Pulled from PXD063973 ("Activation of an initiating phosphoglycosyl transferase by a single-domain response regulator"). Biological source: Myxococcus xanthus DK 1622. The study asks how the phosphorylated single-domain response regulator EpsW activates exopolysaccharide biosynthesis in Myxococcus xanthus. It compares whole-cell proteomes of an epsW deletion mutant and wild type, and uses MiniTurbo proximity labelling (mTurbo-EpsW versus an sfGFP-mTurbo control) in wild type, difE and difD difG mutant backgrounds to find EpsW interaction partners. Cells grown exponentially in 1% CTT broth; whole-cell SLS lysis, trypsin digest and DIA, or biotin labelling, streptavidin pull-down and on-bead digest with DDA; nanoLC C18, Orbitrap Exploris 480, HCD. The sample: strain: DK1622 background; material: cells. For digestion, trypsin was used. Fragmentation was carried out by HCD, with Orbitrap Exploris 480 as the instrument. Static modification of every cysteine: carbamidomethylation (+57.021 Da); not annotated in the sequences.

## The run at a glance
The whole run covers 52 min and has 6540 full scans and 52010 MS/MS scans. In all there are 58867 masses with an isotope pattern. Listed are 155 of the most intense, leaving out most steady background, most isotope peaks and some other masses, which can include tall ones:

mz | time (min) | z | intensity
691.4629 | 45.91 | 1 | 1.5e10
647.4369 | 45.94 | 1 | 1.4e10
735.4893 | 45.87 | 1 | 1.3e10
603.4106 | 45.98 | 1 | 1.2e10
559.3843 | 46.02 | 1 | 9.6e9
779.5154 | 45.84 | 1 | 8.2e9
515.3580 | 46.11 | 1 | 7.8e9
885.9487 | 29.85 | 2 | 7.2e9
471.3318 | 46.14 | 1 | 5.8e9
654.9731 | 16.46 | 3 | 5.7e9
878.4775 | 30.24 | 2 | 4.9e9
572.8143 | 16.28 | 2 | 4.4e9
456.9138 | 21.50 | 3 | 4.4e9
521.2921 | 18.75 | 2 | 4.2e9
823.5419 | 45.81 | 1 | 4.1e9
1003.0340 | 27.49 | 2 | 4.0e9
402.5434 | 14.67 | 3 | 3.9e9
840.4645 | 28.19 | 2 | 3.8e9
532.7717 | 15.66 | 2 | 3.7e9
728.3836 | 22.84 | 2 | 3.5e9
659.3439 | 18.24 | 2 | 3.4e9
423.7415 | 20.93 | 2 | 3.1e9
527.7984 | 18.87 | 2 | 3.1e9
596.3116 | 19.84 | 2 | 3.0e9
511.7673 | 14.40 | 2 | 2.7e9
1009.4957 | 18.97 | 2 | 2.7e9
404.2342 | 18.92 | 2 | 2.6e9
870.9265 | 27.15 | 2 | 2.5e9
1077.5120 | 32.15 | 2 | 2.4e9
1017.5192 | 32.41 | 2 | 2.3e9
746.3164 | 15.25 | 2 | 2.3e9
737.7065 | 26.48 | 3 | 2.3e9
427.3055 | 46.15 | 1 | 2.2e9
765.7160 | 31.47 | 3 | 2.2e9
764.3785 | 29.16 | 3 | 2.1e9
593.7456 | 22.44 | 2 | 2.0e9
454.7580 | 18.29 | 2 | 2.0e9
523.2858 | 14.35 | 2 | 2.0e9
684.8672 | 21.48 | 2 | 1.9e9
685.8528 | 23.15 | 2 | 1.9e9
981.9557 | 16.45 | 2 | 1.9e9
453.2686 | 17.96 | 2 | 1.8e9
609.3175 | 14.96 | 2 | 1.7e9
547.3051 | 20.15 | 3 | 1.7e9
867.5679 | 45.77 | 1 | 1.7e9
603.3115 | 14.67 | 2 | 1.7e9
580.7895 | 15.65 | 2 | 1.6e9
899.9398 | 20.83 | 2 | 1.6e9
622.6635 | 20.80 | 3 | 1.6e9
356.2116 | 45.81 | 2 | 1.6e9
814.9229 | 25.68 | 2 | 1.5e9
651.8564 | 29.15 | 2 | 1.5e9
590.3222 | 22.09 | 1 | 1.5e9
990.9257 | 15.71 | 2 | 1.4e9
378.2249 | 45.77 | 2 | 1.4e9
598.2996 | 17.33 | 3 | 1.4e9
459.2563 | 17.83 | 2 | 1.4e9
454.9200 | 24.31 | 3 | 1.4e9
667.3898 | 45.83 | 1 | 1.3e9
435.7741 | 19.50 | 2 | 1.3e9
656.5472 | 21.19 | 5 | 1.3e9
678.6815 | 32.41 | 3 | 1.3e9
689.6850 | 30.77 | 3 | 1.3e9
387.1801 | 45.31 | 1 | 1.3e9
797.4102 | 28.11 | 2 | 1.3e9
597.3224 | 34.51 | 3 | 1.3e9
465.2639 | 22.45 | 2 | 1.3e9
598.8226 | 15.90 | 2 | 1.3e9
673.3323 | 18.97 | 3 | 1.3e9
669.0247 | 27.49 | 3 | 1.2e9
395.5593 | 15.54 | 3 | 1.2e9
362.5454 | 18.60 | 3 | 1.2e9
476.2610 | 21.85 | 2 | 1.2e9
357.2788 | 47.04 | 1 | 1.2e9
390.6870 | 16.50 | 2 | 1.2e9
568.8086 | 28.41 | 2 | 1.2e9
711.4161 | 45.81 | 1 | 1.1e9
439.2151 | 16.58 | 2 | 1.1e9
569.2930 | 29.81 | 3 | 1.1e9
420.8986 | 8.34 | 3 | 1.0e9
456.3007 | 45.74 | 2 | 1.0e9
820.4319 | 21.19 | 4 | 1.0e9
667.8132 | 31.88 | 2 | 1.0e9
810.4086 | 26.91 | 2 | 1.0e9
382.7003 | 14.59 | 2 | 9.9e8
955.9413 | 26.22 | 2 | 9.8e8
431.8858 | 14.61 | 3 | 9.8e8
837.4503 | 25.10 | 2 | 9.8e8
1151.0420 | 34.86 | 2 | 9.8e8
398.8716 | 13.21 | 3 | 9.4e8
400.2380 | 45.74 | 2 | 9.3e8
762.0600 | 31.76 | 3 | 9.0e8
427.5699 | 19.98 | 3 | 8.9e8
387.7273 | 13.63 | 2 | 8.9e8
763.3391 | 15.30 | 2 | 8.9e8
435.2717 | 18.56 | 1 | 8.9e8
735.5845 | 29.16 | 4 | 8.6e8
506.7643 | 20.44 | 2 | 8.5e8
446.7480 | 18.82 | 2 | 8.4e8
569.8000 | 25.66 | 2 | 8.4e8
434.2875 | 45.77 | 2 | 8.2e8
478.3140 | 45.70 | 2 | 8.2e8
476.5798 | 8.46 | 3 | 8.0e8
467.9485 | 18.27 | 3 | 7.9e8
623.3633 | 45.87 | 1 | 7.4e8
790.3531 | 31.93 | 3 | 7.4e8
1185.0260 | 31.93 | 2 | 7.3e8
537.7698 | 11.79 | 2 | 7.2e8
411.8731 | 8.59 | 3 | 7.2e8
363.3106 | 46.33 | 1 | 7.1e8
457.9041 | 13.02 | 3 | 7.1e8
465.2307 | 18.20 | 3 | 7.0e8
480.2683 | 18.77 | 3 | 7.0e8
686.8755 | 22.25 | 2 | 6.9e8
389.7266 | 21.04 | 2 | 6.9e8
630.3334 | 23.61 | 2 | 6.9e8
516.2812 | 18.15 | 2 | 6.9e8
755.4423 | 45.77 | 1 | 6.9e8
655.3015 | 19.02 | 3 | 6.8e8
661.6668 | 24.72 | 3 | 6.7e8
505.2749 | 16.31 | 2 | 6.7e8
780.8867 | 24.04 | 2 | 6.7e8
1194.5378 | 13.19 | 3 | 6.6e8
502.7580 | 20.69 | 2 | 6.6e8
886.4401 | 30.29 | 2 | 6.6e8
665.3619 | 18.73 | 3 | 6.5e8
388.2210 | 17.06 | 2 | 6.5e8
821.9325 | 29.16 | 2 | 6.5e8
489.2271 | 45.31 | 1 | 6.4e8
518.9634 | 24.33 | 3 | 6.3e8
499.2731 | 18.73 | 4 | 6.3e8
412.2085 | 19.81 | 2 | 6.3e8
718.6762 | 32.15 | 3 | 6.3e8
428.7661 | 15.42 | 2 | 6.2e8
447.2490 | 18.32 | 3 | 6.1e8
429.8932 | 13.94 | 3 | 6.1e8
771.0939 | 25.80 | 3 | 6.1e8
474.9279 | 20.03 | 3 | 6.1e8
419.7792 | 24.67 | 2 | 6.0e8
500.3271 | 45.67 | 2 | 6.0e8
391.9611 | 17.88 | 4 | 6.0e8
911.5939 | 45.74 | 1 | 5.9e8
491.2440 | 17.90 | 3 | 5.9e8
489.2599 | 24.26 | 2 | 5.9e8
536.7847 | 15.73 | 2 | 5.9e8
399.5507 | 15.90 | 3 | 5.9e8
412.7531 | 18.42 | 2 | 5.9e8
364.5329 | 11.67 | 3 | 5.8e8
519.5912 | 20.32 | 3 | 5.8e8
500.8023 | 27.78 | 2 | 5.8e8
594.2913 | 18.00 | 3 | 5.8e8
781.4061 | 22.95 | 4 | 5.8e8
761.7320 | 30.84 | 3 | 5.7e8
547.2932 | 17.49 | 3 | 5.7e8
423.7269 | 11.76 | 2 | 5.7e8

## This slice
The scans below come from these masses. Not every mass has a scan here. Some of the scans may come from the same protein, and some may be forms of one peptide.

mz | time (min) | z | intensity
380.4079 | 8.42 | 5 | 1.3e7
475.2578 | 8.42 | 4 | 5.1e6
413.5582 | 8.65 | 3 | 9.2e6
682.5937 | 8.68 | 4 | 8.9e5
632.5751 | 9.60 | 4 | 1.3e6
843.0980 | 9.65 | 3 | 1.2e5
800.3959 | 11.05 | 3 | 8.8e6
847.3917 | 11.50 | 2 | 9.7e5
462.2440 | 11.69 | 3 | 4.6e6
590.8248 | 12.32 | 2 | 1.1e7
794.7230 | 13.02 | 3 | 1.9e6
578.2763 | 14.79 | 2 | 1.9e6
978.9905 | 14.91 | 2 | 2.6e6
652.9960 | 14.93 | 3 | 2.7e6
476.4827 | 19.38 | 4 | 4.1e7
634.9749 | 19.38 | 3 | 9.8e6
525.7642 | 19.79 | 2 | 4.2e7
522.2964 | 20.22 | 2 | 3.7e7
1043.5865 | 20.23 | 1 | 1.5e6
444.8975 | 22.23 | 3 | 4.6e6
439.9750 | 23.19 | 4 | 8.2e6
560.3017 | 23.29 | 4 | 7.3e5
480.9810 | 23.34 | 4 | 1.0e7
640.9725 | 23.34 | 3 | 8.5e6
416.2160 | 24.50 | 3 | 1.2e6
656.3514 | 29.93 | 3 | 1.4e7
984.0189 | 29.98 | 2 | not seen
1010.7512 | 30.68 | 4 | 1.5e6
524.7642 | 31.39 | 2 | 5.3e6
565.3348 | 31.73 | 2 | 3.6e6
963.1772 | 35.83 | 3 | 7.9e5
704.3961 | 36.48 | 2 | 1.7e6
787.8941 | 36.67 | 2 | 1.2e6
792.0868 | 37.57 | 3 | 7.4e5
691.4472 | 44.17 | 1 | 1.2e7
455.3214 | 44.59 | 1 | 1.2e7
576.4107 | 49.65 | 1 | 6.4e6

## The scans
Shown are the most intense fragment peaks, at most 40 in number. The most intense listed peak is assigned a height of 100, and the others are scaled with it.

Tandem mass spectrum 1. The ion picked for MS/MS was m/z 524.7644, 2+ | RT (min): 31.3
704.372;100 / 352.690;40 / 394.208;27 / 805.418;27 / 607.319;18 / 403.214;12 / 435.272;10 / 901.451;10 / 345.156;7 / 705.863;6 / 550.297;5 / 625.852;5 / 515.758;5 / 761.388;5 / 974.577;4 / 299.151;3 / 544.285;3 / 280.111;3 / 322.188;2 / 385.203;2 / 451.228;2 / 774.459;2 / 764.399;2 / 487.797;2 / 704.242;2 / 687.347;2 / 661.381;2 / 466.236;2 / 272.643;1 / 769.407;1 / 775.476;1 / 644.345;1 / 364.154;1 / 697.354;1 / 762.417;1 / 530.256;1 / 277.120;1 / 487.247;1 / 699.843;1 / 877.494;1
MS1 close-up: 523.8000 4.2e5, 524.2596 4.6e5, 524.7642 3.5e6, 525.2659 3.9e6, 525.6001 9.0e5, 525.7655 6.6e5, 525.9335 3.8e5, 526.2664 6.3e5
Putative IDs:
#1 GWTPGDLFR, 0.99
Annotated peaks: y6+ 704.372 | y6++ 352.690 | y7-H2O++ 394.208 | y7+ 805.418 | y5+ 607.319 | y7++ 403.214 | y3+ 435.272 | b3+ 345.156 | y4+ 550.297 | p-H2O++ 515.758 | y2+ 322.188 | y6-NH3+ 687.347 | y8-H2O++ 487.247

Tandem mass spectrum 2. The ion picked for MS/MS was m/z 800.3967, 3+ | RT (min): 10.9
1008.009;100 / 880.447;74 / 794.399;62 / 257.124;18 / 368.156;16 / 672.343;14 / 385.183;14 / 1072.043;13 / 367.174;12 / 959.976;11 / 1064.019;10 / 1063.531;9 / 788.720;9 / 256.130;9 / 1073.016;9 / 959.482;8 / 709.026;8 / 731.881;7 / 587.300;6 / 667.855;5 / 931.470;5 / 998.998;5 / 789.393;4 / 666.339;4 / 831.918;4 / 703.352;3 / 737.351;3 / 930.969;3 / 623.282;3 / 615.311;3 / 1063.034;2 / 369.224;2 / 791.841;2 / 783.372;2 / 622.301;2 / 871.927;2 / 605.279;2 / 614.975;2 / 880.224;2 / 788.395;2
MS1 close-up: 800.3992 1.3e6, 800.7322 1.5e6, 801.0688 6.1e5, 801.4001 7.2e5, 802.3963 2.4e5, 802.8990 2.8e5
Putative IDs:
#1 QQQPGTPAEGAPQQEQAQRPPR, 0.90
Annotated peaks: y19++ 1008.009 | y16++ 880.447 | p-H2O+++ 794.399 | b2+ 257.124 | b3-NH3+ 368.156 | y19+++ 672.343 | b3+ 385.183 | y20++ 1072.043 | b3-H2O+ 367.174 | y18++ M+1 959.976 | y20-NH3++ 1063.531 | int. PGT 256.130 | y18++ 959.482 | y13++ 731.881 | y11++ 667.855 | y17++ M+1 931.470 | y19-H2O++ 998.998 | y15++ 831.918 | b7+ 737.351 | y17++ 930.969 | b6-NH3+ 623.282 | y20-H2O++ 1063.034 | y3+ 369.224 | b6-H2O+ 622.301 | y16-NH3++ 871.927

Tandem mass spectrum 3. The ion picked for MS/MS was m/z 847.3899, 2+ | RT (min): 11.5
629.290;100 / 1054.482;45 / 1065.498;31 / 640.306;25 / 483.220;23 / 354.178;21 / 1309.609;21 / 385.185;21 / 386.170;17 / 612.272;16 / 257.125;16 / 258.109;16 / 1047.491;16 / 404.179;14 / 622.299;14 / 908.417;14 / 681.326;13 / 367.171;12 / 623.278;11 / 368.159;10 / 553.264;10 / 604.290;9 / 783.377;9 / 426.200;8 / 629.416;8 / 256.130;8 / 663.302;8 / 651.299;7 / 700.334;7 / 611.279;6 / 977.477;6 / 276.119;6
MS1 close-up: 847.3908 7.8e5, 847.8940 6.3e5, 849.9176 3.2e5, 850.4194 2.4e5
Putative IDs:
#1 QQQPGTPAEGAPQQEQ, 0.90
Annotated peaks: y5+ 629.290 | y10+ 1054.482 | b11+ 1065.498 | b6+ 640.306 | int. PQQE 483.220 | int. QQP 354.178 | y13+ 1309.609 | b3+ 385.185 | y3-H2O+ 386.170 | b2+ 257.125 | y2-H2O+ 258.109 | b11-H2O+ 1047.491 | y3+ 404.179 | b6-H2O+ 622.299 | b3-H2O+ 367.171 | b6-NH3+ 623.278 | b3-NH3+ 368.159 | int. PGTPAE 553.264 | int. PAEGA 426.200 | int. PGT 256.130 | y6+ 700.334 | y5-H2O+ 611.279 | y2+ 276.119

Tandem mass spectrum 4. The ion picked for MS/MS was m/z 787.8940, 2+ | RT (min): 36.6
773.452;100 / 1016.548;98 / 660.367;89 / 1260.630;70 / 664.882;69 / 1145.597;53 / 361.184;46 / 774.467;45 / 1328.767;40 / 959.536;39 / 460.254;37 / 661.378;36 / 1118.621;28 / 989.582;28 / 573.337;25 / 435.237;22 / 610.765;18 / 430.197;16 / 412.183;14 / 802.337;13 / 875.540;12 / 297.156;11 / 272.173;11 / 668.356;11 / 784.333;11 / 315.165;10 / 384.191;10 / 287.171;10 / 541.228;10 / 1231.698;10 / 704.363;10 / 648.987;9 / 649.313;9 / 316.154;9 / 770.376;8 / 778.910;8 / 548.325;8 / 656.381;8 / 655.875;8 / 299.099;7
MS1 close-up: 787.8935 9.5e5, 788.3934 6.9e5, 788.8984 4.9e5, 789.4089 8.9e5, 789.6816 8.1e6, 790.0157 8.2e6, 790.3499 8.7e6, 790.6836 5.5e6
Putative IDs:
#1 GGSLDEGWLSLVEGR, 0.99
Annotated peaks: y7+ 773.452 | y9+ 1016.548 | y6+ 660.367 | y11+ 1260.630 | y10+ 1145.597 | y3+ 361.184 | y8+ 959.536 | y4+ 460.254 | y5+ 573.337 | b5+ 430.197 | b5-H2O+ 412.183 | b8+ 802.337 | b4-H2O+ 297.156 | b8-H2O+ 784.333 | b4+ 315.165 | a4+ 287.171 | b6-H2O+ 541.228

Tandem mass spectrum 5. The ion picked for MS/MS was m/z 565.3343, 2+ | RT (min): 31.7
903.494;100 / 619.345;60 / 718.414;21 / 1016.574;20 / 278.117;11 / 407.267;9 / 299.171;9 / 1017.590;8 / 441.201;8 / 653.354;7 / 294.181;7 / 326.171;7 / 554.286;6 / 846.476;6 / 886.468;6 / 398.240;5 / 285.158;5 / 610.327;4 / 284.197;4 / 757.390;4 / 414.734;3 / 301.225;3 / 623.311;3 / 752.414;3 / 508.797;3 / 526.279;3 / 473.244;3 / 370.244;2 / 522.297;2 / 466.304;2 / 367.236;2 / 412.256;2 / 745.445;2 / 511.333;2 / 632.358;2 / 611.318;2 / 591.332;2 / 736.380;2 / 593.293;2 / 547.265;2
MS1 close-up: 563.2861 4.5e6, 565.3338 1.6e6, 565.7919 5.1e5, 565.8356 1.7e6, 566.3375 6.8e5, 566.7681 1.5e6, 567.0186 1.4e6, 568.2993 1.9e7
Putative IDs:
#1 ILGQVPDLFK, 0.99
Annotated peaks: y8+ 903.494 | y5+ 619.345 | y6+ 718.414 | y9+ 1016.574 | y3+ 407.267 | int. LGQ 299.171 | y2+ 294.181 | int. PDL 326.171 | y7+ 846.476 | y8-NH3+ 886.468 | int. LGQV 398.240 | int. GQV 285.158 | b3+ 284.197 | y7-H2O++ 414.734 | y9++ 508.797 | int. PDLF 473.244 | y4+ 522.297 | b4+ 412.256

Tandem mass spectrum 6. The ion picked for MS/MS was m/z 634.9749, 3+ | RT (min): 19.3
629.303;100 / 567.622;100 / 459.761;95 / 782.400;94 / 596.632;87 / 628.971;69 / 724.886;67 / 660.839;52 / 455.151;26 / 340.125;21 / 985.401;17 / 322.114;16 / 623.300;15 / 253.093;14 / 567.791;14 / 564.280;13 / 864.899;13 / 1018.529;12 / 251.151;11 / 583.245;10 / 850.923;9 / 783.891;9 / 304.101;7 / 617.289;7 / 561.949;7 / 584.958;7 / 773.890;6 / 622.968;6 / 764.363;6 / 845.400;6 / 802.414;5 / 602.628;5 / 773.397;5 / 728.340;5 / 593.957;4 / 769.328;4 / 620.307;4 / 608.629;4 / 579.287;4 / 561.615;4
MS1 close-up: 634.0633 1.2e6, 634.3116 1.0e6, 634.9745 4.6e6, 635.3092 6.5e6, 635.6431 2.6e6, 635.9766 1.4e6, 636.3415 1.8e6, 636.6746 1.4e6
Putative IDs:
#1 DSHDKWTDVVRPYER, 0.99
Annotated peaks: p-NH3+++ 629.303 | y13+++ 567.622 | y7++ 459.761 | y12++ 782.400 | y14+++ 596.632 | p-H2O+++ 628.971 | y11++ 724.886 | y10++ 660.839 | b4+ 455.151 | b3+ 340.125 | b8+ 985.401 | b3-H2O+ 322.114 | int. HD 253.093 | y4+ 564.280 | b14++ 864.899 | b5+ 583.245 | y13++ 850.923 | y12-NH3++ 773.890 | y6-NH3+ 802.414 | y12-H2O++ 773.397 | b6+ 769.328

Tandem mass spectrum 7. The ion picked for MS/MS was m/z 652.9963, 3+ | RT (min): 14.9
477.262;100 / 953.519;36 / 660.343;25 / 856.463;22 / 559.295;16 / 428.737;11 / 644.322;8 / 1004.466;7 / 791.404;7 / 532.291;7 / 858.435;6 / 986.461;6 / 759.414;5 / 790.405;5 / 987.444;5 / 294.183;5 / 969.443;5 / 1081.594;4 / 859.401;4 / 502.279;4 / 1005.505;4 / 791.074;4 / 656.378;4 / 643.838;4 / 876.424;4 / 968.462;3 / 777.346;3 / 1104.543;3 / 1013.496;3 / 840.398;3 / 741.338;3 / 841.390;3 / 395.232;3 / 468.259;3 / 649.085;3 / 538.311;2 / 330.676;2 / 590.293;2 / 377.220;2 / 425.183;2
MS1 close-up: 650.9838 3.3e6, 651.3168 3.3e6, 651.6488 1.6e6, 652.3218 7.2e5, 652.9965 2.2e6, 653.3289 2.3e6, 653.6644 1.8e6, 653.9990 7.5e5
Putative IDs:
#1 GSGSTATNTVQPPVTGGAAQR, 0.90
Annotated peaks: y10++ 477.262 | y10+ 953.519 | y7+ 660.343 | y9+ 856.463 | y6+ 559.295 | y9++ 428.737 | b11+ 1004.466 | y11-H2O++ 532.291 | b11-H2O+ 986.461 | y8+ 759.414 | b11-NH3+ 987.444 | int. PPV 294.183 | y11+ 1081.594 | y5+ 502.279 | b9+ 777.346 | int. PPVT 395.232 | y10-H2O++ 468.259 | y7++ 330.676

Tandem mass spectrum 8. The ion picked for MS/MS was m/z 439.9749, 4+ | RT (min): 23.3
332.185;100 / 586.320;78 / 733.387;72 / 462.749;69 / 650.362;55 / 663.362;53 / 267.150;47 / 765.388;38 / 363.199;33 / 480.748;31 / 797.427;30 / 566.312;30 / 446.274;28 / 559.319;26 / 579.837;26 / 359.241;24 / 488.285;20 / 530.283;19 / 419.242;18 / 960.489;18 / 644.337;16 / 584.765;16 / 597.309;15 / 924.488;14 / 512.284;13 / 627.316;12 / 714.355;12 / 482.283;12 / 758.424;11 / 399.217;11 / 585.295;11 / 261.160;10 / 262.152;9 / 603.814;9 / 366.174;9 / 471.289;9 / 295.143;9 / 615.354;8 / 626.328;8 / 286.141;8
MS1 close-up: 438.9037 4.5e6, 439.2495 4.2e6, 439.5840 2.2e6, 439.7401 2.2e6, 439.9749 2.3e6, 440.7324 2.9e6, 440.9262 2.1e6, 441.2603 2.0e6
Putative IDs:
#1 DIHLMGYSHGGLITSR, 0.90
Annotated peaks: y3+ 363.199 | b11++ 584.765 | y2+ 262.152 | b3+ 366.174
Probable co-eluting peptide: SADRLTLAELAR (3+, m/z 439.25): y3+ 359.241 | y4+ 488.285 | y5+ 559.319 | b6+ 644.337

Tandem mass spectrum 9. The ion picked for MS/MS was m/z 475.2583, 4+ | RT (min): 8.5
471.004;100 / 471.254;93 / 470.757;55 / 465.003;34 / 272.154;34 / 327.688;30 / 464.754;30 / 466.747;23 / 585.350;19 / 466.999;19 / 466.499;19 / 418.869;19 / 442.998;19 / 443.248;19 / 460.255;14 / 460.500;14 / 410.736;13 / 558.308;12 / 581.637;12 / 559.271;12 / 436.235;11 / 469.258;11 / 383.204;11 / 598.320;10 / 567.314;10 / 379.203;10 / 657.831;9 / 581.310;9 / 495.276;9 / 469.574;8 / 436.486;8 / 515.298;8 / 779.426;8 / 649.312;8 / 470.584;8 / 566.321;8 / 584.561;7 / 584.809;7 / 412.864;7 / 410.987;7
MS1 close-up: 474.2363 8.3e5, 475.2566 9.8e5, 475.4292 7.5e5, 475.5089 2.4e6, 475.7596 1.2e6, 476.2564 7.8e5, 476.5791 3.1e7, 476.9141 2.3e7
Putative IDs:
#1 EERPPRPPREERPPR, 0.90
Annotated peaks: p-NH3++++ 471.004 | b8-H2O++ 471.254 | p-H2O++++ 470.757 | y5++ 327.688 | y14++++ 442.998 | y14++++ M+1 443.248 | y13++++ 410.736 | b9++ 558.308 | b6++ 383.204 | y9++ 567.314 | y12+++ 495.276 | y13++++ M+1 410.987

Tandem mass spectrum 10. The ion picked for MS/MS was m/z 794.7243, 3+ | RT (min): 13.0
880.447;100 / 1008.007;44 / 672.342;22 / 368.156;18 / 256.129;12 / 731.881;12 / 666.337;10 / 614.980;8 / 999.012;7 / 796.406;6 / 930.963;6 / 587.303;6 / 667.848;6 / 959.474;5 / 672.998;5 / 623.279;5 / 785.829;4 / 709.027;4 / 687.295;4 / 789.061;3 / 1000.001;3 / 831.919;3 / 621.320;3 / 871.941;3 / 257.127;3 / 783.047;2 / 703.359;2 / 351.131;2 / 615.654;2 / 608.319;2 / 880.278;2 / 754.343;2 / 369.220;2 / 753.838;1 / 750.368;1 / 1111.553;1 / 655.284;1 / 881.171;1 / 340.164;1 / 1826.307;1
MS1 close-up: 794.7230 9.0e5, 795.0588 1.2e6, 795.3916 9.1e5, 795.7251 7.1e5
Against scan 2, the neutral mass is about 17.02 Da lighter. Shared peaks include that scan's y11++, y13++, y15++, y16++, y17++, y18++, y19++ and y19+++. Shifted by that mass: scan 2's b3+ to 368.156.
Putative IDs:
#1 (pyro)-QQQPGTPAEGAPQQEQAQRPPR, 0.90
Annotated peaks: y16++ 880.447 | y19++ 1008.007 | y19+++ 672.342 | b3+ 368.156 | int. PGT 256.129 | y13++ 731.881 | y19-H2O++ 999.012 | y14++ 796.406 | y17++ 930.963 | y11++ 667.848 | y18++ 959.474 | b6+ 623.279 | y15++ 831.919 | y16-NH3++ 871.941 | y12++ 703.359 | b3-NH3+ 351.131 | y3+ 369.220 | a3+ 340.164

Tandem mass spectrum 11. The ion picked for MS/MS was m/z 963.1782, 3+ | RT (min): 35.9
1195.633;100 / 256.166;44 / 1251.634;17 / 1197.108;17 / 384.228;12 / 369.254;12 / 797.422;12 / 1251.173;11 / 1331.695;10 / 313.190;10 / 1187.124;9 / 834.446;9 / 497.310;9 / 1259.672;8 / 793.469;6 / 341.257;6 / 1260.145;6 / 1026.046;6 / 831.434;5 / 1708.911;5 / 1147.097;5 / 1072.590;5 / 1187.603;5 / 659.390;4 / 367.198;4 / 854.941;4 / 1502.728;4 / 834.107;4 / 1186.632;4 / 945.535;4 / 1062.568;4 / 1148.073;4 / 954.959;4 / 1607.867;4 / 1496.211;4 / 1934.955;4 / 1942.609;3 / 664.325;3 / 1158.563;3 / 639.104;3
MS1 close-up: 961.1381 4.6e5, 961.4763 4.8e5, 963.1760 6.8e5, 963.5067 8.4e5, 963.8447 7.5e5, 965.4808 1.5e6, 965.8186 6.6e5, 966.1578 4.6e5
Putative IDs:
#1 ALALQPGNAQTLTYLGMALQGDKQLDR picked at isotope +1, 0.90
Annotated peaks: y22++ 1195.633 | b3+ 256.166 | b4+ 369.254 | y12+ 1331.695 | int. ALQ 313.190 | y22-NH3++ 1187.124 | b5+ 497.310 | y23++ 1259.672 | a4+ 341.257 | y18++ 1026.046 | y7+ 831.434 | y15+ 1708.911 | y21++ 1147.097 | y9+ 1072.590 | y5+ 659.390 | y15++ 854.941 | y22-H2O++ 1186.632 | y14+ 1607.867

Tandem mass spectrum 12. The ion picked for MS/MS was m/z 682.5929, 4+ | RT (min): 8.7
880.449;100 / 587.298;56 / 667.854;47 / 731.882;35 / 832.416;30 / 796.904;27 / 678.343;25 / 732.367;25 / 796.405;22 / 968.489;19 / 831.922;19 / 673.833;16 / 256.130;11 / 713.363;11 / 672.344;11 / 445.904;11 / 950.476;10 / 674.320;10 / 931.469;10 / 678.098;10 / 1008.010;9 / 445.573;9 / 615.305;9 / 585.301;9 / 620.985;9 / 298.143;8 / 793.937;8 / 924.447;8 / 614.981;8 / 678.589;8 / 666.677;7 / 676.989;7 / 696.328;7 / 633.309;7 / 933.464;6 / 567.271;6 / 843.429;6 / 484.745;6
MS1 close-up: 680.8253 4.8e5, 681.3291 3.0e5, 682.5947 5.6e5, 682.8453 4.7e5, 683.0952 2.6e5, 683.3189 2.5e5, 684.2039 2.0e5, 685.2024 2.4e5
Relative to scan 2, this peptide measures about 328.17 Da heavier. Shared peaks include that scan's y11++, y13++, y15++, y16++, y19++ and y19+++. Moved by the same mass: that scan's b2+ to 585.301 (b5+ here), b3+ to 713.363 (b6+ here).
Putative IDs:
#1 AEKQQQPGTPAEGAPQQEQAQRPPR, 0.90
Annotated peaks: y16++ 880.449 | y16+++ 587.298 | y11++ 667.854 | y13++ 731.882 | y14++ M+1 796.904 | p-NH3++++ 678.343 | y14++ 796.405 | b9+ 968.489 | y15++ 831.922 | int. PGT 256.130 | b6+ 713.363 | y19+++ 672.344 | y11+++ M+1 445.904 | b9-H2O+ 950.476 | p-H2O++++ 678.098 | y19++ 1008.010 | y11+++ 445.573 | b5+ 585.301 | y17+++ 620.985 | int. PAE 298.143 | p-NH3++++ M+1 678.589 | b6-NH3+ 696.328 | b12++ 633.309 | b9++ 484.745

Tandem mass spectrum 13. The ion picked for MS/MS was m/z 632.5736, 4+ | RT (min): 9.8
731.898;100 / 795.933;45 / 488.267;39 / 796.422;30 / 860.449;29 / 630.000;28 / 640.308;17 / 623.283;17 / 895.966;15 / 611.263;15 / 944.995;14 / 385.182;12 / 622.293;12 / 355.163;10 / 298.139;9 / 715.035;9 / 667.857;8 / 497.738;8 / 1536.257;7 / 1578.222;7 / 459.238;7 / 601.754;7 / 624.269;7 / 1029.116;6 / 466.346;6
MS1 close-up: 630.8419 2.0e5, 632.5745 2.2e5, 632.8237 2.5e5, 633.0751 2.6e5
Compared with scan 2, this peptide measures about 128.10 Da heavier. Recurring here: that scan's b3+. Shifted by that mass, divided by the ion's charge: that scan's y11++ to 731.898 (y12++ here), y13++ to 795.933 (y14++ here), y15++ to 895.966 (y16++ here), y19+++ to 715.035 (y20+++ here).
Putative IDs:
#1 QQQPGTPAEGAPQQEQAQRPPRK, 0.90
Annotated peaks: y12++ 731.898 | y14++ 795.933 | y12+++ 488.267 | y15++ 860.449 | y17+++ 630.000 | b6+ 640.308 | b6-NH3+ 623.283 | y16++ 895.966 | b3+ 385.182 | b6-H2O+ 622.293 | int. PAEG 355.163 | int. PAE 298.139 | y20+++ 715.035

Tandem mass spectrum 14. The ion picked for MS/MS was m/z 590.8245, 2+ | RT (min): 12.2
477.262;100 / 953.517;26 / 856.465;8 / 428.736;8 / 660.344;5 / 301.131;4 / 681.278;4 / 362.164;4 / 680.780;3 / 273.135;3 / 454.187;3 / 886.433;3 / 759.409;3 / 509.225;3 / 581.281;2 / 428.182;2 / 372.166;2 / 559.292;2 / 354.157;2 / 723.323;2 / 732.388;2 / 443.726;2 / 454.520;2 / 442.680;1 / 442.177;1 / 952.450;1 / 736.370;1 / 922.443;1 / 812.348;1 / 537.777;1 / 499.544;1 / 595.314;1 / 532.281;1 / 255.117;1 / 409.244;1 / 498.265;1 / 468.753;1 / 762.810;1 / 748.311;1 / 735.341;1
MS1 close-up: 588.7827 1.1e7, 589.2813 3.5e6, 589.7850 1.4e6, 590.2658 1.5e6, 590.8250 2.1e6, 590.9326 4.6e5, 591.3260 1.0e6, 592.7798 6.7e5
Compared with scan 7, this peptide measures about 776.33 Da lighter. Shared peaks include scan 7's y6+, y7+, y8+, y9+, y9++, y10+ and y10++.
Putative IDs:
#1 VQPPVTGGAAQR, 0.90
Annotated peaks: y10++ 477.262 | y10+ 953.517 | y9+ 856.465 | y9++ 428.736 | y7+ 660.344 | y8+ 759.409 | y6+ 559.292 | y11-H2O++ 532.281 | y10-NH3++ 468.753

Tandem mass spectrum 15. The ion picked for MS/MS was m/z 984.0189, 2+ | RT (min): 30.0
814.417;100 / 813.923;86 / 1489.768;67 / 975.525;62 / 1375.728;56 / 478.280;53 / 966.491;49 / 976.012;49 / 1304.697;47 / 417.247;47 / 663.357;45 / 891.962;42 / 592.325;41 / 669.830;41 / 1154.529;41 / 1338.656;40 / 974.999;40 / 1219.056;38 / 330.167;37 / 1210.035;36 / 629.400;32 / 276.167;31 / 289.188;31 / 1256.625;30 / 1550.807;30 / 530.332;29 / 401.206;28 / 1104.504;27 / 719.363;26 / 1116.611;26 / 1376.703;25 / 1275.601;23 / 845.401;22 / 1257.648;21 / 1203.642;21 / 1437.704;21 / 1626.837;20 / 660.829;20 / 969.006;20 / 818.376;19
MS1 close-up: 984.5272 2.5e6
Putative IDs:
#1 AIGVHNATSGMLADVIQAAK, 0.50
#2 AIGVHNATSGMIADVIQAAK, 0.50
These differ only by I and L, which have the same mass.
Annotated peaks for the first candidate: y16++ M+1 814.417 | y16++ 813.923 | y15+ 1489.768 | p-NH3++ 975.525 | y14+ 1375.728 | b5+ 478.280 | y13+ 1304.697 | y4+ 417.247 | b7+ 663.357 | y18++ 891.962 | b6+ 592.325 | b14++ 669.830 | b14+ 1338.656 | y6+ 629.400 | y3+ 289.188 | b16+ 1550.807 | y5+ 530.332 | b15++ 719.363 | y11+ 1116.611 | y12+ 1203.642 | b15+ 1437.704 | y16+ 1626.837 | b14-H2O++ 660.829

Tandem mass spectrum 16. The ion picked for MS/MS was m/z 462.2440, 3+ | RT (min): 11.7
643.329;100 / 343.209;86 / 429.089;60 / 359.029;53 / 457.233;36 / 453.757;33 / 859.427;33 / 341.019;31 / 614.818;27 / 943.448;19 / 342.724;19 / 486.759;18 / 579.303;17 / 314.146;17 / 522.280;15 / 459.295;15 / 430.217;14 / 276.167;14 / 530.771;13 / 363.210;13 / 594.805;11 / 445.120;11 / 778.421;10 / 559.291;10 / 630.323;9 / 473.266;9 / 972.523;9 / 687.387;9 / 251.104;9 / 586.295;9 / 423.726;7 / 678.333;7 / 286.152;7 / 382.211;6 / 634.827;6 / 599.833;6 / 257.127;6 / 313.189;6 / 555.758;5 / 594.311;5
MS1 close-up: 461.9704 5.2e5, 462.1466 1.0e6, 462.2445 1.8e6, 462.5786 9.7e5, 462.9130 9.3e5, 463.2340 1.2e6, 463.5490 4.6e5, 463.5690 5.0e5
Putative IDs:
#1 VGANALGDKTDPAR, 0.99
Annotated peaks: y13++ 643.329 | y3+ 343.209 | y8+ 859.427 | y12++ 614.818 | y9++ 486.759 | y11++ 579.303 | int. GANA 314.146 | y10++ 522.280 | y8++ 430.217 | y5+ 559.291 | y9+ 972.523 | y6+ 687.387 | int. ANA 257.127

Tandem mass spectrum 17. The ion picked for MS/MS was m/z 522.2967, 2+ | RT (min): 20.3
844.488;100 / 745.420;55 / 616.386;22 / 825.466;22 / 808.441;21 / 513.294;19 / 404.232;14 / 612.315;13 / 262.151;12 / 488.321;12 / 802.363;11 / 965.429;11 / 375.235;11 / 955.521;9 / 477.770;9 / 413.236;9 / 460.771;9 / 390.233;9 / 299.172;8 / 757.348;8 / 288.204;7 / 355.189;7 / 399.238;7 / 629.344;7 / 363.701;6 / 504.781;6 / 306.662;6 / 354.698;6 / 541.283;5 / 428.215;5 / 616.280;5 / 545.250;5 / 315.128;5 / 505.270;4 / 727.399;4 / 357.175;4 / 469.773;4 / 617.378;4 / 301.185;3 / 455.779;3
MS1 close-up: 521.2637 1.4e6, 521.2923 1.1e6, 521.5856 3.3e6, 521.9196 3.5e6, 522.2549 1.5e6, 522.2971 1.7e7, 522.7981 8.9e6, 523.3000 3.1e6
Putative IDs:
#1 AQVEQLLSR, 0.99
Annotated peaks: y7+ 844.488 | y6+ 745.420 | p-H2O++ 513.294 | y2+ 262.151 | y4+ 488.321 | y3+ 375.235 | y8-NH3+ 955.521 | y8-H2O++ 477.770 | b3+ 299.172 | b4+ 428.215 | int. QVE 357.175

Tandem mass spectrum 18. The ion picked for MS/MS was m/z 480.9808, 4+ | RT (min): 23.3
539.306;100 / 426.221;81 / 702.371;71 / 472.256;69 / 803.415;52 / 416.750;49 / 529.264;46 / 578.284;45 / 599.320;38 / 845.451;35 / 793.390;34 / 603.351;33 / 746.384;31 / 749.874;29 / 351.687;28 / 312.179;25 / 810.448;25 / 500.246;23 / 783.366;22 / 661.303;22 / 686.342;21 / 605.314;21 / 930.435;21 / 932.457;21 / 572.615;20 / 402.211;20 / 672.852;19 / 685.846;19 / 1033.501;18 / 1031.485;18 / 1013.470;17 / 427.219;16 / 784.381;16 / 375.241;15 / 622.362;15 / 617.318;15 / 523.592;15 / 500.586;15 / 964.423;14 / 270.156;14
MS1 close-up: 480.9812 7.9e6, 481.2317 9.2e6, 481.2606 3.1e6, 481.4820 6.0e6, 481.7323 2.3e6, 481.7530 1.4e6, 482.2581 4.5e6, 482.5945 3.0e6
Putative IDs:
#1 GMFSGAHSLTETYLNHR, 0.99
Annotated peaks: y4+ 539.306 | y3+ 426.221 | y5+ 702.371 | y6+ 803.415 | y14+++ 529.264 | y15+++ 578.284 | y14++ 793.390 | y13++ 749.874 | y5++ 351.687 | y2+ 312.179 | y13+++ 500.246 | y11++ M+1 686.342 | y7+ 932.457 | y6++ 402.211 | y11++ 685.846 | y8+ 1033.501 | y14-H2O++ 784.381 | y10++ 617.318 | y4++ 270.156

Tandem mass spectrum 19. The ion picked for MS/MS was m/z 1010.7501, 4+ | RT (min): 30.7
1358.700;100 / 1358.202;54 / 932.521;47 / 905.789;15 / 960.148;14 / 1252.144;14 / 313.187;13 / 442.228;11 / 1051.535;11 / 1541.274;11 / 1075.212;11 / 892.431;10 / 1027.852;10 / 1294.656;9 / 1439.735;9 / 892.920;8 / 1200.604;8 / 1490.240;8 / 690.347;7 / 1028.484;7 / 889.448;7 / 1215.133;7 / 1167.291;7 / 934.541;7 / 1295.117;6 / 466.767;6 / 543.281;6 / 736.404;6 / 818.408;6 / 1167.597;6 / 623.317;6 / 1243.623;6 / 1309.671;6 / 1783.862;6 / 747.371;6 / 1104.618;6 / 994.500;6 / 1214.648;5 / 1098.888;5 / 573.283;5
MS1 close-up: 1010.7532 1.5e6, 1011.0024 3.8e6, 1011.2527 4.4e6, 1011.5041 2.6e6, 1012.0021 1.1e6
Putative IDs:
#1 VNVETFGAAATTYPDGPNYVHYVNNKDAVPVIFGQGSK, 0.90
Annotated peaks: y25++ M+1 1358.700 | y25++ 1358.202 | y9+ 932.521 | y25+++ 905.789 | y26+++ 960.148 | y23++ 1252.144 | b3+ 313.187 | b4+ 442.228 | y26++ 1439.735 | y27++ 1490.240 | b6+ 690.347 | b9+ 889.448 | y22-NH3++ 1215.133 | y9++ 466.767 | b5+ 543.281 | y7+ 736.404 | b8+ 818.408 | y6+ 623.317 | y23-NH3++ 1243.623 | y24++ 1309.671 | b7+ 747.371 | y22-H2O++ 1214.648

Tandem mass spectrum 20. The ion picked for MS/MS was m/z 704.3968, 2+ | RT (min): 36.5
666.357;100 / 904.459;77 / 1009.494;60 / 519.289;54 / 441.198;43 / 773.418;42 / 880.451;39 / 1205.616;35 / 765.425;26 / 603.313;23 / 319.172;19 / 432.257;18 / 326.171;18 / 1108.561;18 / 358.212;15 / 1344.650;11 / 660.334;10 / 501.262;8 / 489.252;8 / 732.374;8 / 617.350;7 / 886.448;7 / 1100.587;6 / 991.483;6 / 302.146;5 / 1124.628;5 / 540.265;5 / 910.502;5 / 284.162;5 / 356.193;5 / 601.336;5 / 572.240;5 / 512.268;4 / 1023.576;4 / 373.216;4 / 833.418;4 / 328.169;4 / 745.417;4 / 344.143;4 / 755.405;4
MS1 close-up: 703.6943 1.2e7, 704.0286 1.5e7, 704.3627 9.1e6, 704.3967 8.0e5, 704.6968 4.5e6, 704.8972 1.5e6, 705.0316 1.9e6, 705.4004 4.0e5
Putative IDs:
#1 SPVTLEAQIIHSL, 0.40
Annotated peaks: y10+ 1124.628 | y8+ 910.502 | b3+ 284.162 | y3+ 356.193 | y9+ 1023.576

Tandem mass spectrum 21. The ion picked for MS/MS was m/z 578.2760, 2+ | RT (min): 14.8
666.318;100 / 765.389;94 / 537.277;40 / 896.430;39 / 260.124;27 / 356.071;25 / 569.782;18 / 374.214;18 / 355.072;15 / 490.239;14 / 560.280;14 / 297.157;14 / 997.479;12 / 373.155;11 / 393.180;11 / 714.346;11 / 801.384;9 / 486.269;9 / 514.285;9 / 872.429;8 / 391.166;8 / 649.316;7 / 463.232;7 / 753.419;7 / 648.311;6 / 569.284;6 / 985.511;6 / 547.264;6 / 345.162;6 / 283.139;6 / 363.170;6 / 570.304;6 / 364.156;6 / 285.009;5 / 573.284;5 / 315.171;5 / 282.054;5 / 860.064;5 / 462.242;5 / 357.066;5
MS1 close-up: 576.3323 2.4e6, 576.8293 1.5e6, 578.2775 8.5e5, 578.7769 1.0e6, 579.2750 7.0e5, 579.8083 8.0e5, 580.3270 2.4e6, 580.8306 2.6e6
Putative IDs:
#1 TGTMVEYAQR, 0.99
Annotated peaks: y5+ 666.318 | y6+ 765.389 | y4+ 537.277 | y7+ 896.430 | b3+ 260.124 | y3+ 374.214 | b5+ 490.239 | y8+ 997.479 | b4-H2O+ 373.155 | b4+ 391.166 | y5-H2O+ 648.311 | a4+ 363.170

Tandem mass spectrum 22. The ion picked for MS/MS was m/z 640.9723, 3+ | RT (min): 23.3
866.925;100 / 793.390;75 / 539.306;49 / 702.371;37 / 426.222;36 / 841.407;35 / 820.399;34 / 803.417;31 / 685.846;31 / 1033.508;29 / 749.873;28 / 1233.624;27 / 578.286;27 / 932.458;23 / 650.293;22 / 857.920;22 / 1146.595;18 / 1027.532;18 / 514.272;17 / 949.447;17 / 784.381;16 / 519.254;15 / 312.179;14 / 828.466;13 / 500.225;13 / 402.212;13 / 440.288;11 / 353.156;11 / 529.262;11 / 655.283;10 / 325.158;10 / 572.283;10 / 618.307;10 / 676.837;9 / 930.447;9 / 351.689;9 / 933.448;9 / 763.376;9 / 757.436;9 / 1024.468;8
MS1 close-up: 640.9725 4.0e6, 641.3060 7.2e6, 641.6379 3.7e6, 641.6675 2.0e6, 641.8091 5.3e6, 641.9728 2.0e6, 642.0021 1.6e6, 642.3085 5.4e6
Same neutral mass as scan 18, in a different charge state and at about the same time. The peaks in common include scan 18's y6++, y7+, y8+, y11++, y13++, y14++, y14+++ and y15+++.
Putative IDs:
#1 GMFSGAHSLTETYLNHR, 0.99
Annotated peaks: y15++ 866.925 | y14++ 793.390 | y4+ 539.306 | y5+ 702.371 | y3+ 426.222 | y6+ 803.417 | y11++ 685.846 | y8+ 1033.508 | y13++ 749.873 | y10+ 1233.624 | y15+++ 578.286 | y7+ 932.458 | y15-H2O++ 857.920 | y9+ 1146.595 | y14-H2O++ 784.381 | y2+ 312.179 | y6++ 402.212 | int. SGAH 353.156 | y14+++ 529.262 | y11-H2O++ 676.837 | y5++ 351.689

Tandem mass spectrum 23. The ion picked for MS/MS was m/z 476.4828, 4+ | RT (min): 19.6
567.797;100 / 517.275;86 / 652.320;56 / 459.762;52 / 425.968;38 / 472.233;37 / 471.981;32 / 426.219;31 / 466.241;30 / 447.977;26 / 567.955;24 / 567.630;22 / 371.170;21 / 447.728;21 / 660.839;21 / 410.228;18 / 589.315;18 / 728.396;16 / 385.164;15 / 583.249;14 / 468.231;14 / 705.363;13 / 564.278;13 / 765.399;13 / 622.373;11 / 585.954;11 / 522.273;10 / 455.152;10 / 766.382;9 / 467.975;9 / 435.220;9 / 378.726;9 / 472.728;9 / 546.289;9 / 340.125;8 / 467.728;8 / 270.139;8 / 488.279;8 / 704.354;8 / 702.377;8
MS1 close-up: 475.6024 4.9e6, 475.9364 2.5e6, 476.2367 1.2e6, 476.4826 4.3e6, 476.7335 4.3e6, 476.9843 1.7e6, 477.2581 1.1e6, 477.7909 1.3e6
Same neutral mass as scan 6, at another charge and at about the same time. The peaks in common include that scan's b3+, b4+, b5+, y4+, y7++ and y10++.
Putative IDs:
#1 DSHDKWTDVVRPYER, 0.99
Annotated peaks: y9++ 567.797 | y8++ 517.275 | y10-NH3++ 652.320 | y7++ 459.762 | y13++++ 425.968 | p-H2O++++ M+1 472.233 | p-H2O++++ 471.981 | y13++++ M+1 426.219 | y14++++ M+1 447.977 | y14++++ 447.728 | y10++ 660.839 | y6++ 410.228 | b6++ 385.164 | b5+ 583.249 | y4+ 564.278 | b4+ 455.152 | b3+ 340.125

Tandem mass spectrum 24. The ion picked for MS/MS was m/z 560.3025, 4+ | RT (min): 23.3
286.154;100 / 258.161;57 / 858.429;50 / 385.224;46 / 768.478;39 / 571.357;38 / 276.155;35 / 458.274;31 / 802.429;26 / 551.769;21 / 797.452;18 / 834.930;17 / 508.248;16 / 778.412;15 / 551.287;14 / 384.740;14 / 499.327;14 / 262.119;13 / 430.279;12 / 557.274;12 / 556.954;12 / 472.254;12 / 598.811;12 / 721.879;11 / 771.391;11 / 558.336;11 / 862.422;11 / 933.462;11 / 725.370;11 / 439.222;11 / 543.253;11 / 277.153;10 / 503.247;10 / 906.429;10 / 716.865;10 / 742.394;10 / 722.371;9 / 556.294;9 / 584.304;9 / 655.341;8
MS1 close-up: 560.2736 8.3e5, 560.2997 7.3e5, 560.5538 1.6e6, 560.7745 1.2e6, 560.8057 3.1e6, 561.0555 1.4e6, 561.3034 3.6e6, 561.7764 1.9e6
Putative IDs:
#1 YLEAAEANKTEHLPLQLAAR, 0.60
Annotated peaks: y7+ 768.478 | y7++ 384.740 | y4+ 430.279 | y5+ 558.336 | b2+ 277.153

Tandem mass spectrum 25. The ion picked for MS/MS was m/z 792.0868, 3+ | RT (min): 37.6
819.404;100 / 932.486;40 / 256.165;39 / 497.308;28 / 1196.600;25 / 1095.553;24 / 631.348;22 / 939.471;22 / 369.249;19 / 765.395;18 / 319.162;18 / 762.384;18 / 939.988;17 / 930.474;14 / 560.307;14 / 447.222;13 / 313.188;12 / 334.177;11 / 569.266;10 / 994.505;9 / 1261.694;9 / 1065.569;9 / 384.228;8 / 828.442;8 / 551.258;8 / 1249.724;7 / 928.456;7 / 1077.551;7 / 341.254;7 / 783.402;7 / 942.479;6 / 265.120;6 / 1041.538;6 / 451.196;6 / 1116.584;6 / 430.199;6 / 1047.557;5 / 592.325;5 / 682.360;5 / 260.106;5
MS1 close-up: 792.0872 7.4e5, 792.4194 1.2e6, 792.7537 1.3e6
Putative IDs:
#1 ALALQPGNAQTLTYLGMALQGDK, 0.99
Annotated peaks: y8+ 819.404 | y9+ 932.486 | b3+ 256.165 | b5+ 497.308 | y11+ 1196.600 | y10+ 1095.553 | y6+ 631.348 | y18++ 939.471 | b4+ 369.249 | y3+ 319.162 | y7+ 762.384 | y18-H2O++ 930.474 | y5+ 560.307 | y4+ 447.222 | int. ALQ 313.188 | int. YLG 334.177 | int. PGNAQT 569.266 | y19-H2O++ 994.505 | b13-H2O+ 1261.694 | b11+ 1065.569 | y10-H2O+ 1077.551 | a4+ 341.254 | int. TY 265.120 | y4-NH3+ 430.199 | b11-H2O+ 1047.557 | int. GMA 260.106

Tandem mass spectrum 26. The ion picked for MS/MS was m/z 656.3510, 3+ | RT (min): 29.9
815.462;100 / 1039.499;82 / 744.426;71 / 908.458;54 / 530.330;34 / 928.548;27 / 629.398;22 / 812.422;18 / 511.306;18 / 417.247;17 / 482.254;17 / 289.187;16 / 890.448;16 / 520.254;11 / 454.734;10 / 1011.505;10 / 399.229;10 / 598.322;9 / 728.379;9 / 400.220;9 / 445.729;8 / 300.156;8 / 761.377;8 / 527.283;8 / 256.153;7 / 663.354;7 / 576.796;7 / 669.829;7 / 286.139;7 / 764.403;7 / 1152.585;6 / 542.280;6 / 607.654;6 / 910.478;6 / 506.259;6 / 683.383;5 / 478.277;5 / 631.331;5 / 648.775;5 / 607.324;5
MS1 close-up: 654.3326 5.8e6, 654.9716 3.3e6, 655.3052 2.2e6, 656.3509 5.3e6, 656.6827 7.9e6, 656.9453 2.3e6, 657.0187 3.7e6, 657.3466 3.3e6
Putative IDs:
#1 AIGVHNATSGMLADVIQAAK, 0.50
#2 AIGVHNATSGMIADVIQAAK, 0.50
These differ only by I and L, which have the same mass.
Annotated peaks for the first candidate: y8+ 815.462 | b11+ 1039.499 | y7+ 744.426 | b10+ 908.458 | y5+ 530.330 | y9+ 928.548 | y6+ 629.398 | y4+ 417.247 | y3+ 289.187 | b10-H2O+ 890.448 | b11++ 520.254 | b10++ 454.734 | a11+ 1011.505 | y8-H2O++ 399.229 | y4-NH3+ 400.220 | b10-H2O++ 445.729 | int. LAD 300.156 | b7+ 663.354 | b12++ 576.796 | b14++ 669.829 | int. ADV 286.139 | b8+ 764.403 | b12+ 1152.585 | b5+ 478.277

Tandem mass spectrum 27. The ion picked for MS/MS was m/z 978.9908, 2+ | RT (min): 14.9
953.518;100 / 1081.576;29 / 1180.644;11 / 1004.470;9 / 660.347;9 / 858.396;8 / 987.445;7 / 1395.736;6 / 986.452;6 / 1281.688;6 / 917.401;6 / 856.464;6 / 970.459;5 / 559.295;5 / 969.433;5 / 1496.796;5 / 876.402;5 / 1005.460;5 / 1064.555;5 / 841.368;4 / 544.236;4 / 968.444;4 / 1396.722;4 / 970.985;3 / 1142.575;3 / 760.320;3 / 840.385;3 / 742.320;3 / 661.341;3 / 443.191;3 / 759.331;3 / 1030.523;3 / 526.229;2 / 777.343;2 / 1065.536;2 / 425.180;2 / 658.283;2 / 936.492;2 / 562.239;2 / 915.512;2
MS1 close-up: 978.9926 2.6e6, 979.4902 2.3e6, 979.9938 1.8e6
Same neutral mass as scan 7, in a different charge state and at about the same time. The peaks in common include that scan's b9+, b11+, y6+, y7+, y9+, y10+ and y11+.
Putative IDs:
#1 GSGSTATNTVQPPVTGGAAQR, 0.90
Annotated peaks: y10+ 953.518 | y11+ 1081.576 | y12+ 1180.644 | b11+ 1004.470 | y7+ 660.347 | b10-H2O+ 858.396 | b11-NH3+ 987.445 | y14+ 1395.736 | b11-H2O+ 986.452 | y13+ 1281.688 | y9+ 856.464 | p-NH3++ 970.459 | y6+ 559.295 | y15+ 1496.796 | b10+ 876.402 | y11-NH3+ 1064.555 | b7-H2O+ 544.236 | b9-NH3+ 760.320 | b6-H2O+ 443.191 | b9-H2O+ 759.331 | b9+ 777.343 | b8-H2O+ 658.283 | y10-NH3+ 936.492 | b7+ 562.239

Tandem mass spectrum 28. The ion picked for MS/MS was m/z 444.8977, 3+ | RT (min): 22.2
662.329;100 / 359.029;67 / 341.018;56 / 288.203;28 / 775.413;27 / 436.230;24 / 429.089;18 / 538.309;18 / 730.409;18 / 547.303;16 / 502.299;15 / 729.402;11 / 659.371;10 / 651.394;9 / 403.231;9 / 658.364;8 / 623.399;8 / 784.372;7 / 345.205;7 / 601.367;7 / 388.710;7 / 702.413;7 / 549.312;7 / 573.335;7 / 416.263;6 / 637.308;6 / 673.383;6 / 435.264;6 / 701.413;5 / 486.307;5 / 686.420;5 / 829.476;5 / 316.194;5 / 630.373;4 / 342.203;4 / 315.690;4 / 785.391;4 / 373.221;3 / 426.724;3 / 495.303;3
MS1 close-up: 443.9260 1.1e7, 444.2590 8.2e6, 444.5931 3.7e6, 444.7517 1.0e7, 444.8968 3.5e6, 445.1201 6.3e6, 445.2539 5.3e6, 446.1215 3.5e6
Putative IDs:
#1 ASVHAGNFLFNR, 0.90
Annotated peaks: y3+ 436.230 | b8+ 784.372 | y4+ 549.312 | b7+ 637.308
Probable co-eluting peptide: ALRPGYAVVDLR (3+, m/z 443.93): y2+ 288.203 | y3+ 403.231 | b5+ 495.303 | y4+ 502.299 | y5+ 601.367 | b6+ 658.364 | b7+ 729.402

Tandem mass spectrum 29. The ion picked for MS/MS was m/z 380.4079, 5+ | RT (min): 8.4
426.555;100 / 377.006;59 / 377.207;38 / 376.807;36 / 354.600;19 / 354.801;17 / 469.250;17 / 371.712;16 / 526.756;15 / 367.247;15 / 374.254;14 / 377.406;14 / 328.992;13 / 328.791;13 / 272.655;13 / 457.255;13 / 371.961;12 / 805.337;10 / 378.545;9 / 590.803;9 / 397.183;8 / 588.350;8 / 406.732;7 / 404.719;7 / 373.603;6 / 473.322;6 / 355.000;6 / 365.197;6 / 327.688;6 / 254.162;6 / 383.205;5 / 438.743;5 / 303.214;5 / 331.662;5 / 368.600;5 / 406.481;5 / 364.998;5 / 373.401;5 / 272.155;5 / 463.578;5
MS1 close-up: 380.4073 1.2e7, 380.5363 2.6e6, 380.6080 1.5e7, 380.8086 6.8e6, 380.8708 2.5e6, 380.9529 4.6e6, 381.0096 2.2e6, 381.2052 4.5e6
Putative IDs:
#1 EERPPRPPREERPPR, 0.60
Annotated peaks: p-NH3^5 377.006 | p-NH3^5 M+1 377.207 | p-H2O^5 376.807 | y14^5 354.600 | y14^5 M+1 354.801 | p-NH3^5 M+2 377.406 | y13^5 M+1 328.992 | y13^5 328.791 | y9+++ 378.545 | b3-H2O+ 397.183 | y14^5 M+2 355.000 | y5++ 327.688 | y2-H2O+ 254.162 | b6++ 383.205

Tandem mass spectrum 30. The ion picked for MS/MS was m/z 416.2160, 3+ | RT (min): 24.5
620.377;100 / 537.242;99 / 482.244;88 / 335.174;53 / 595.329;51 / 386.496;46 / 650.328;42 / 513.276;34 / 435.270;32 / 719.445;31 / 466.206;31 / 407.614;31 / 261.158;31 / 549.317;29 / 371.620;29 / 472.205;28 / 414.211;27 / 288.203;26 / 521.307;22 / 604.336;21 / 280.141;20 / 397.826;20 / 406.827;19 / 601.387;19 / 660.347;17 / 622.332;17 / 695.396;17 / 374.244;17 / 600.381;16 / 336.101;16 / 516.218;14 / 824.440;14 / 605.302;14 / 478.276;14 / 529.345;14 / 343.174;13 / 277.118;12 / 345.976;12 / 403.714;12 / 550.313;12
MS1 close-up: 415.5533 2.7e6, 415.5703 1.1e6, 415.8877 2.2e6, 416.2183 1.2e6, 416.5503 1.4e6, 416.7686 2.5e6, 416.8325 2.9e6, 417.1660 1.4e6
Putative IDs:
#1 AGFFEVINHGR, 0.60
Annotated peaks: y6+ 695.396 | y7+ 824.440 | y7-H2O++ 403.714
Probable co-eluting peptide: AHAGEALLFMGK (3+, m/z 415.55): b3+ 280.141 | y3+ 335.174 | b5+ 466.206 | y4+ 482.244 | b6+ 537.242 | y5+ 595.329 | b7+ 650.328

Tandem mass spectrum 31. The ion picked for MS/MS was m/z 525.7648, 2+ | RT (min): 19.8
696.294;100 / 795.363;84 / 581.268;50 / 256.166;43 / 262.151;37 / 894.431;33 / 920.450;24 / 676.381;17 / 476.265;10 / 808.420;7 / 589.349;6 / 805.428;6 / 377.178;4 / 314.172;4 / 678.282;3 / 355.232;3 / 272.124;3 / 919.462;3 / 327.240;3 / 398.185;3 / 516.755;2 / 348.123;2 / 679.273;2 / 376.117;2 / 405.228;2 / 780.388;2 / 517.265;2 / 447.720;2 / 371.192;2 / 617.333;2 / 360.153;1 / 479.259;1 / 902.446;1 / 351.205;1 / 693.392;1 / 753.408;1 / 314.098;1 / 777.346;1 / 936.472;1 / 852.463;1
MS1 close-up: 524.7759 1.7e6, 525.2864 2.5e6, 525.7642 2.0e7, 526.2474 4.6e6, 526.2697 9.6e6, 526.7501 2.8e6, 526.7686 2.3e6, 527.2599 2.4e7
Putative IDs:
#1 GVVVDGFDSR, 0.99
Annotated peaks: y6+ 696.294 | y7+ 795.363 | y5+ 581.268 | b3+ 256.166 | y2+ 262.151 | y8+ 894.431 | y3+ 377.178 | int. VVD 314.172 | y6-H2O+ 678.282 | b4+ 355.232 | int. VDG 272.124 | a4+ 327.240 | y7++ 398.185 | p-H2O++ 516.755 | y6-NH3+ 679.273 | y8++ 447.720 | int. VVDG 371.192 | y3-NH3+ 360.153 | y7-H2O+ 777.346
Probable co-eluting peptide: LQDTIQGFK (2+, m/z 525.29): y3+ 351.205 | y4+ 479.259 | y6+ 693.392 | y7+ 808.420 | y8+ 936.472

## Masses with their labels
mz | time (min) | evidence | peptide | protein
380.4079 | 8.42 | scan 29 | EERPPRPPREERPPR (uncertain) | OB-fold nucleic acid binding domain protein (Q1D8J8), if the peptide is right
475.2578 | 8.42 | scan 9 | EERPPRPPREERPPR | OB-fold nucleic acid binding domain protein (Q1D8J8)
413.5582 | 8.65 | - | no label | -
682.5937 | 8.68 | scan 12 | AEKQQQPGTPAEGAPQQEQAQRPPR | OB-fold nucleic acid binding domain protein (Q1D8J8)
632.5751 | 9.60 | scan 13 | QQQPGTPAEGAPQQEQAQRPPRK | OB-fold nucleic acid binding domain protein (Q1D8J8)
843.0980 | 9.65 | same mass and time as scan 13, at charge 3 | QQQPGTPAEGAPQQEQAQRPPRK | OB-fold nucleic acid binding domain protein (Q1D8J8)
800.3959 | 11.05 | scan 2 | QQQPGTPAEGAPQQEQAQRPPR | OB-fold nucleic acid binding domain protein (Q1D8J8)
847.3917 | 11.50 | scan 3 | QQQPGTPAEGAPQQEQ | OB-fold nucleic acid binding domain protein (Q1D8J8)
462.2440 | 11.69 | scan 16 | VGANALGDKTDPAR | Uncharacterized protein (Q1DBL7)
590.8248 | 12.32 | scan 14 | VQPPVTGGAAQR | DUF676 domain-containing protein (Q1D791)
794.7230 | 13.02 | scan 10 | (pyro)-QQQPGTPAEGAPQQEQAQRPPR | OB-fold nucleic acid binding domain protein (Q1D8J8)
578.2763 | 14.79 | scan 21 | TGTMVEYAQR | Glycosyl hydrolase, family 57 (Q1D820)
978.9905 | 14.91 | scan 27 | GSGSTATNTVQPPVTGGAAQR | DUF676 domain-containing protein (Q1D791)
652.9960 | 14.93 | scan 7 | GSGSTATNTVQPPVTGGAAQR | DUF676 domain-containing protein (Q1D791)
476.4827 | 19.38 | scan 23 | DSHDKWTDVVRPYER | OB-fold nucleic acid binding domain protein (Q1D8J8)
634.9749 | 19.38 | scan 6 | DSHDKWTDVVRPYER | OB-fold nucleic acid binding domain protein (Q1D8J8)
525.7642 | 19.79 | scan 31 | GVVVDGFDSR | DUF676 domain-containing protein (Q1D791)
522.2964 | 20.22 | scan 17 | AQVEQLLSR | DUF676 domain-containing protein (Q1D791)
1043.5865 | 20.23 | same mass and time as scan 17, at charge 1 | AQVEQLLSR | DUF676 domain-containing protein (Q1D791)
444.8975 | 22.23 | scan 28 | ASVHAGNFLFNR | Glycosyl hydrolase, family 57 (Q1D820)
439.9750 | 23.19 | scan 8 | DIHLMGYSHGGLITSR | DUF676 domain-containing protein (Q1D791)
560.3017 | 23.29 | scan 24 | YLEAAEANKTEHLPLQLAAR (uncertain) | Tetratricopeptide repeat protein (Q1D131), if the peptide is right
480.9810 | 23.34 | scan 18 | GMFSGAHSLTETYLNHR | DUF676 domain-containing protein (Q1D791)
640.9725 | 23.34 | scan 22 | GMFSGAHSLTETYLNHR | DUF676 domain-containing protein (Q1D791)
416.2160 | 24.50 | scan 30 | AGFFEVINHGR (uncertain) | Tetratricopeptide repeat protein (Q1D131), if the peptide is right
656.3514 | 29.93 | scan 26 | AIGVHNATSGMLADVIQAAK (I or L uncertain) | DUF676 domain-containing protein (Q1D791)
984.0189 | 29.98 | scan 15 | AIGVHNATSGMLADVIQAAK (I or L uncertain) | DUF676 domain-containing protein (Q1D791)
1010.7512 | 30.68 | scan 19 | VNVETFGAAATTYPDGPNYVHYVNNKDAVPVIFGQGSK | DUF676 domain-containing protein (Q1D791)
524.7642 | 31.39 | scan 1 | GWTPGDLFR | DUF676 domain-containing protein (Q1D791)
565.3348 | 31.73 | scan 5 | ILGQVPDLFK | Uncharacterized protein (Q1DBL7)
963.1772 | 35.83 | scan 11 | ALALQPGNAQTLTYLGMALQGDKQLDR picked at isotope +1 | Tetratricopeptide repeat protein (Q1D131)
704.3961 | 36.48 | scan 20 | SPVTLEAQIIHSL (only a guess) | OB-fold nucleic acid binding domain protein (Q1D8J8), if the peptide is right
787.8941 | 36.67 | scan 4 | GGSLDEGWLSLVEGR | Glycosyl hydrolase, family 57 (Q1D820)
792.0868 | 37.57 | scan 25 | ALALQPGNAQTLTYLGMALQGDK | Tetratricopeptide repeat protein (Q1D131)
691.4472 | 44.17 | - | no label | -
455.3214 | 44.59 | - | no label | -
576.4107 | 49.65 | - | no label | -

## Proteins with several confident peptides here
- Scans 1, 7, 8, 14, 15, 17, 18, 19, 22, 26, 27 and 31: 9 peptides of DUF676 domain-containing protein (MXAN_3283, Q1D791). These scans cover residues 24-54, 140-159, 186-201, 219-274 and 289-305 of its 316 residues.
- Scans 2, 3, 6, 9, 10, 12, 13 and 23: 6 peptides of OB-fold nucleic acid binding domain protein (MXAN_2808, Q1D8J8). These scans cover residues 334-348, 381-406 and 417-431 of its 466 residues. Scans 20 and 29 may belong here too.
- Scans 4, 21 and 28: 3 peptides of Glycosyl hydrolase, family 57 (MXAN_2994, Q1D820). These scans cover residues 318-329, 473-482 and 500-514 of its 529 residues.
- Scans 5 and 16: 2 peptides of Uncharacterized protein (MXAN_1705, Q1DBL7). These scans cover residues 296-305 and 319-332 of its 556 residues.
- Scans 11 and 25: 2 peptides of Tetratricopeptide repeat protein (MXAN_5499, Q1D131). These scans cover residues 130-156 of its 390 residues. Scans 24 and 30 may belong here too.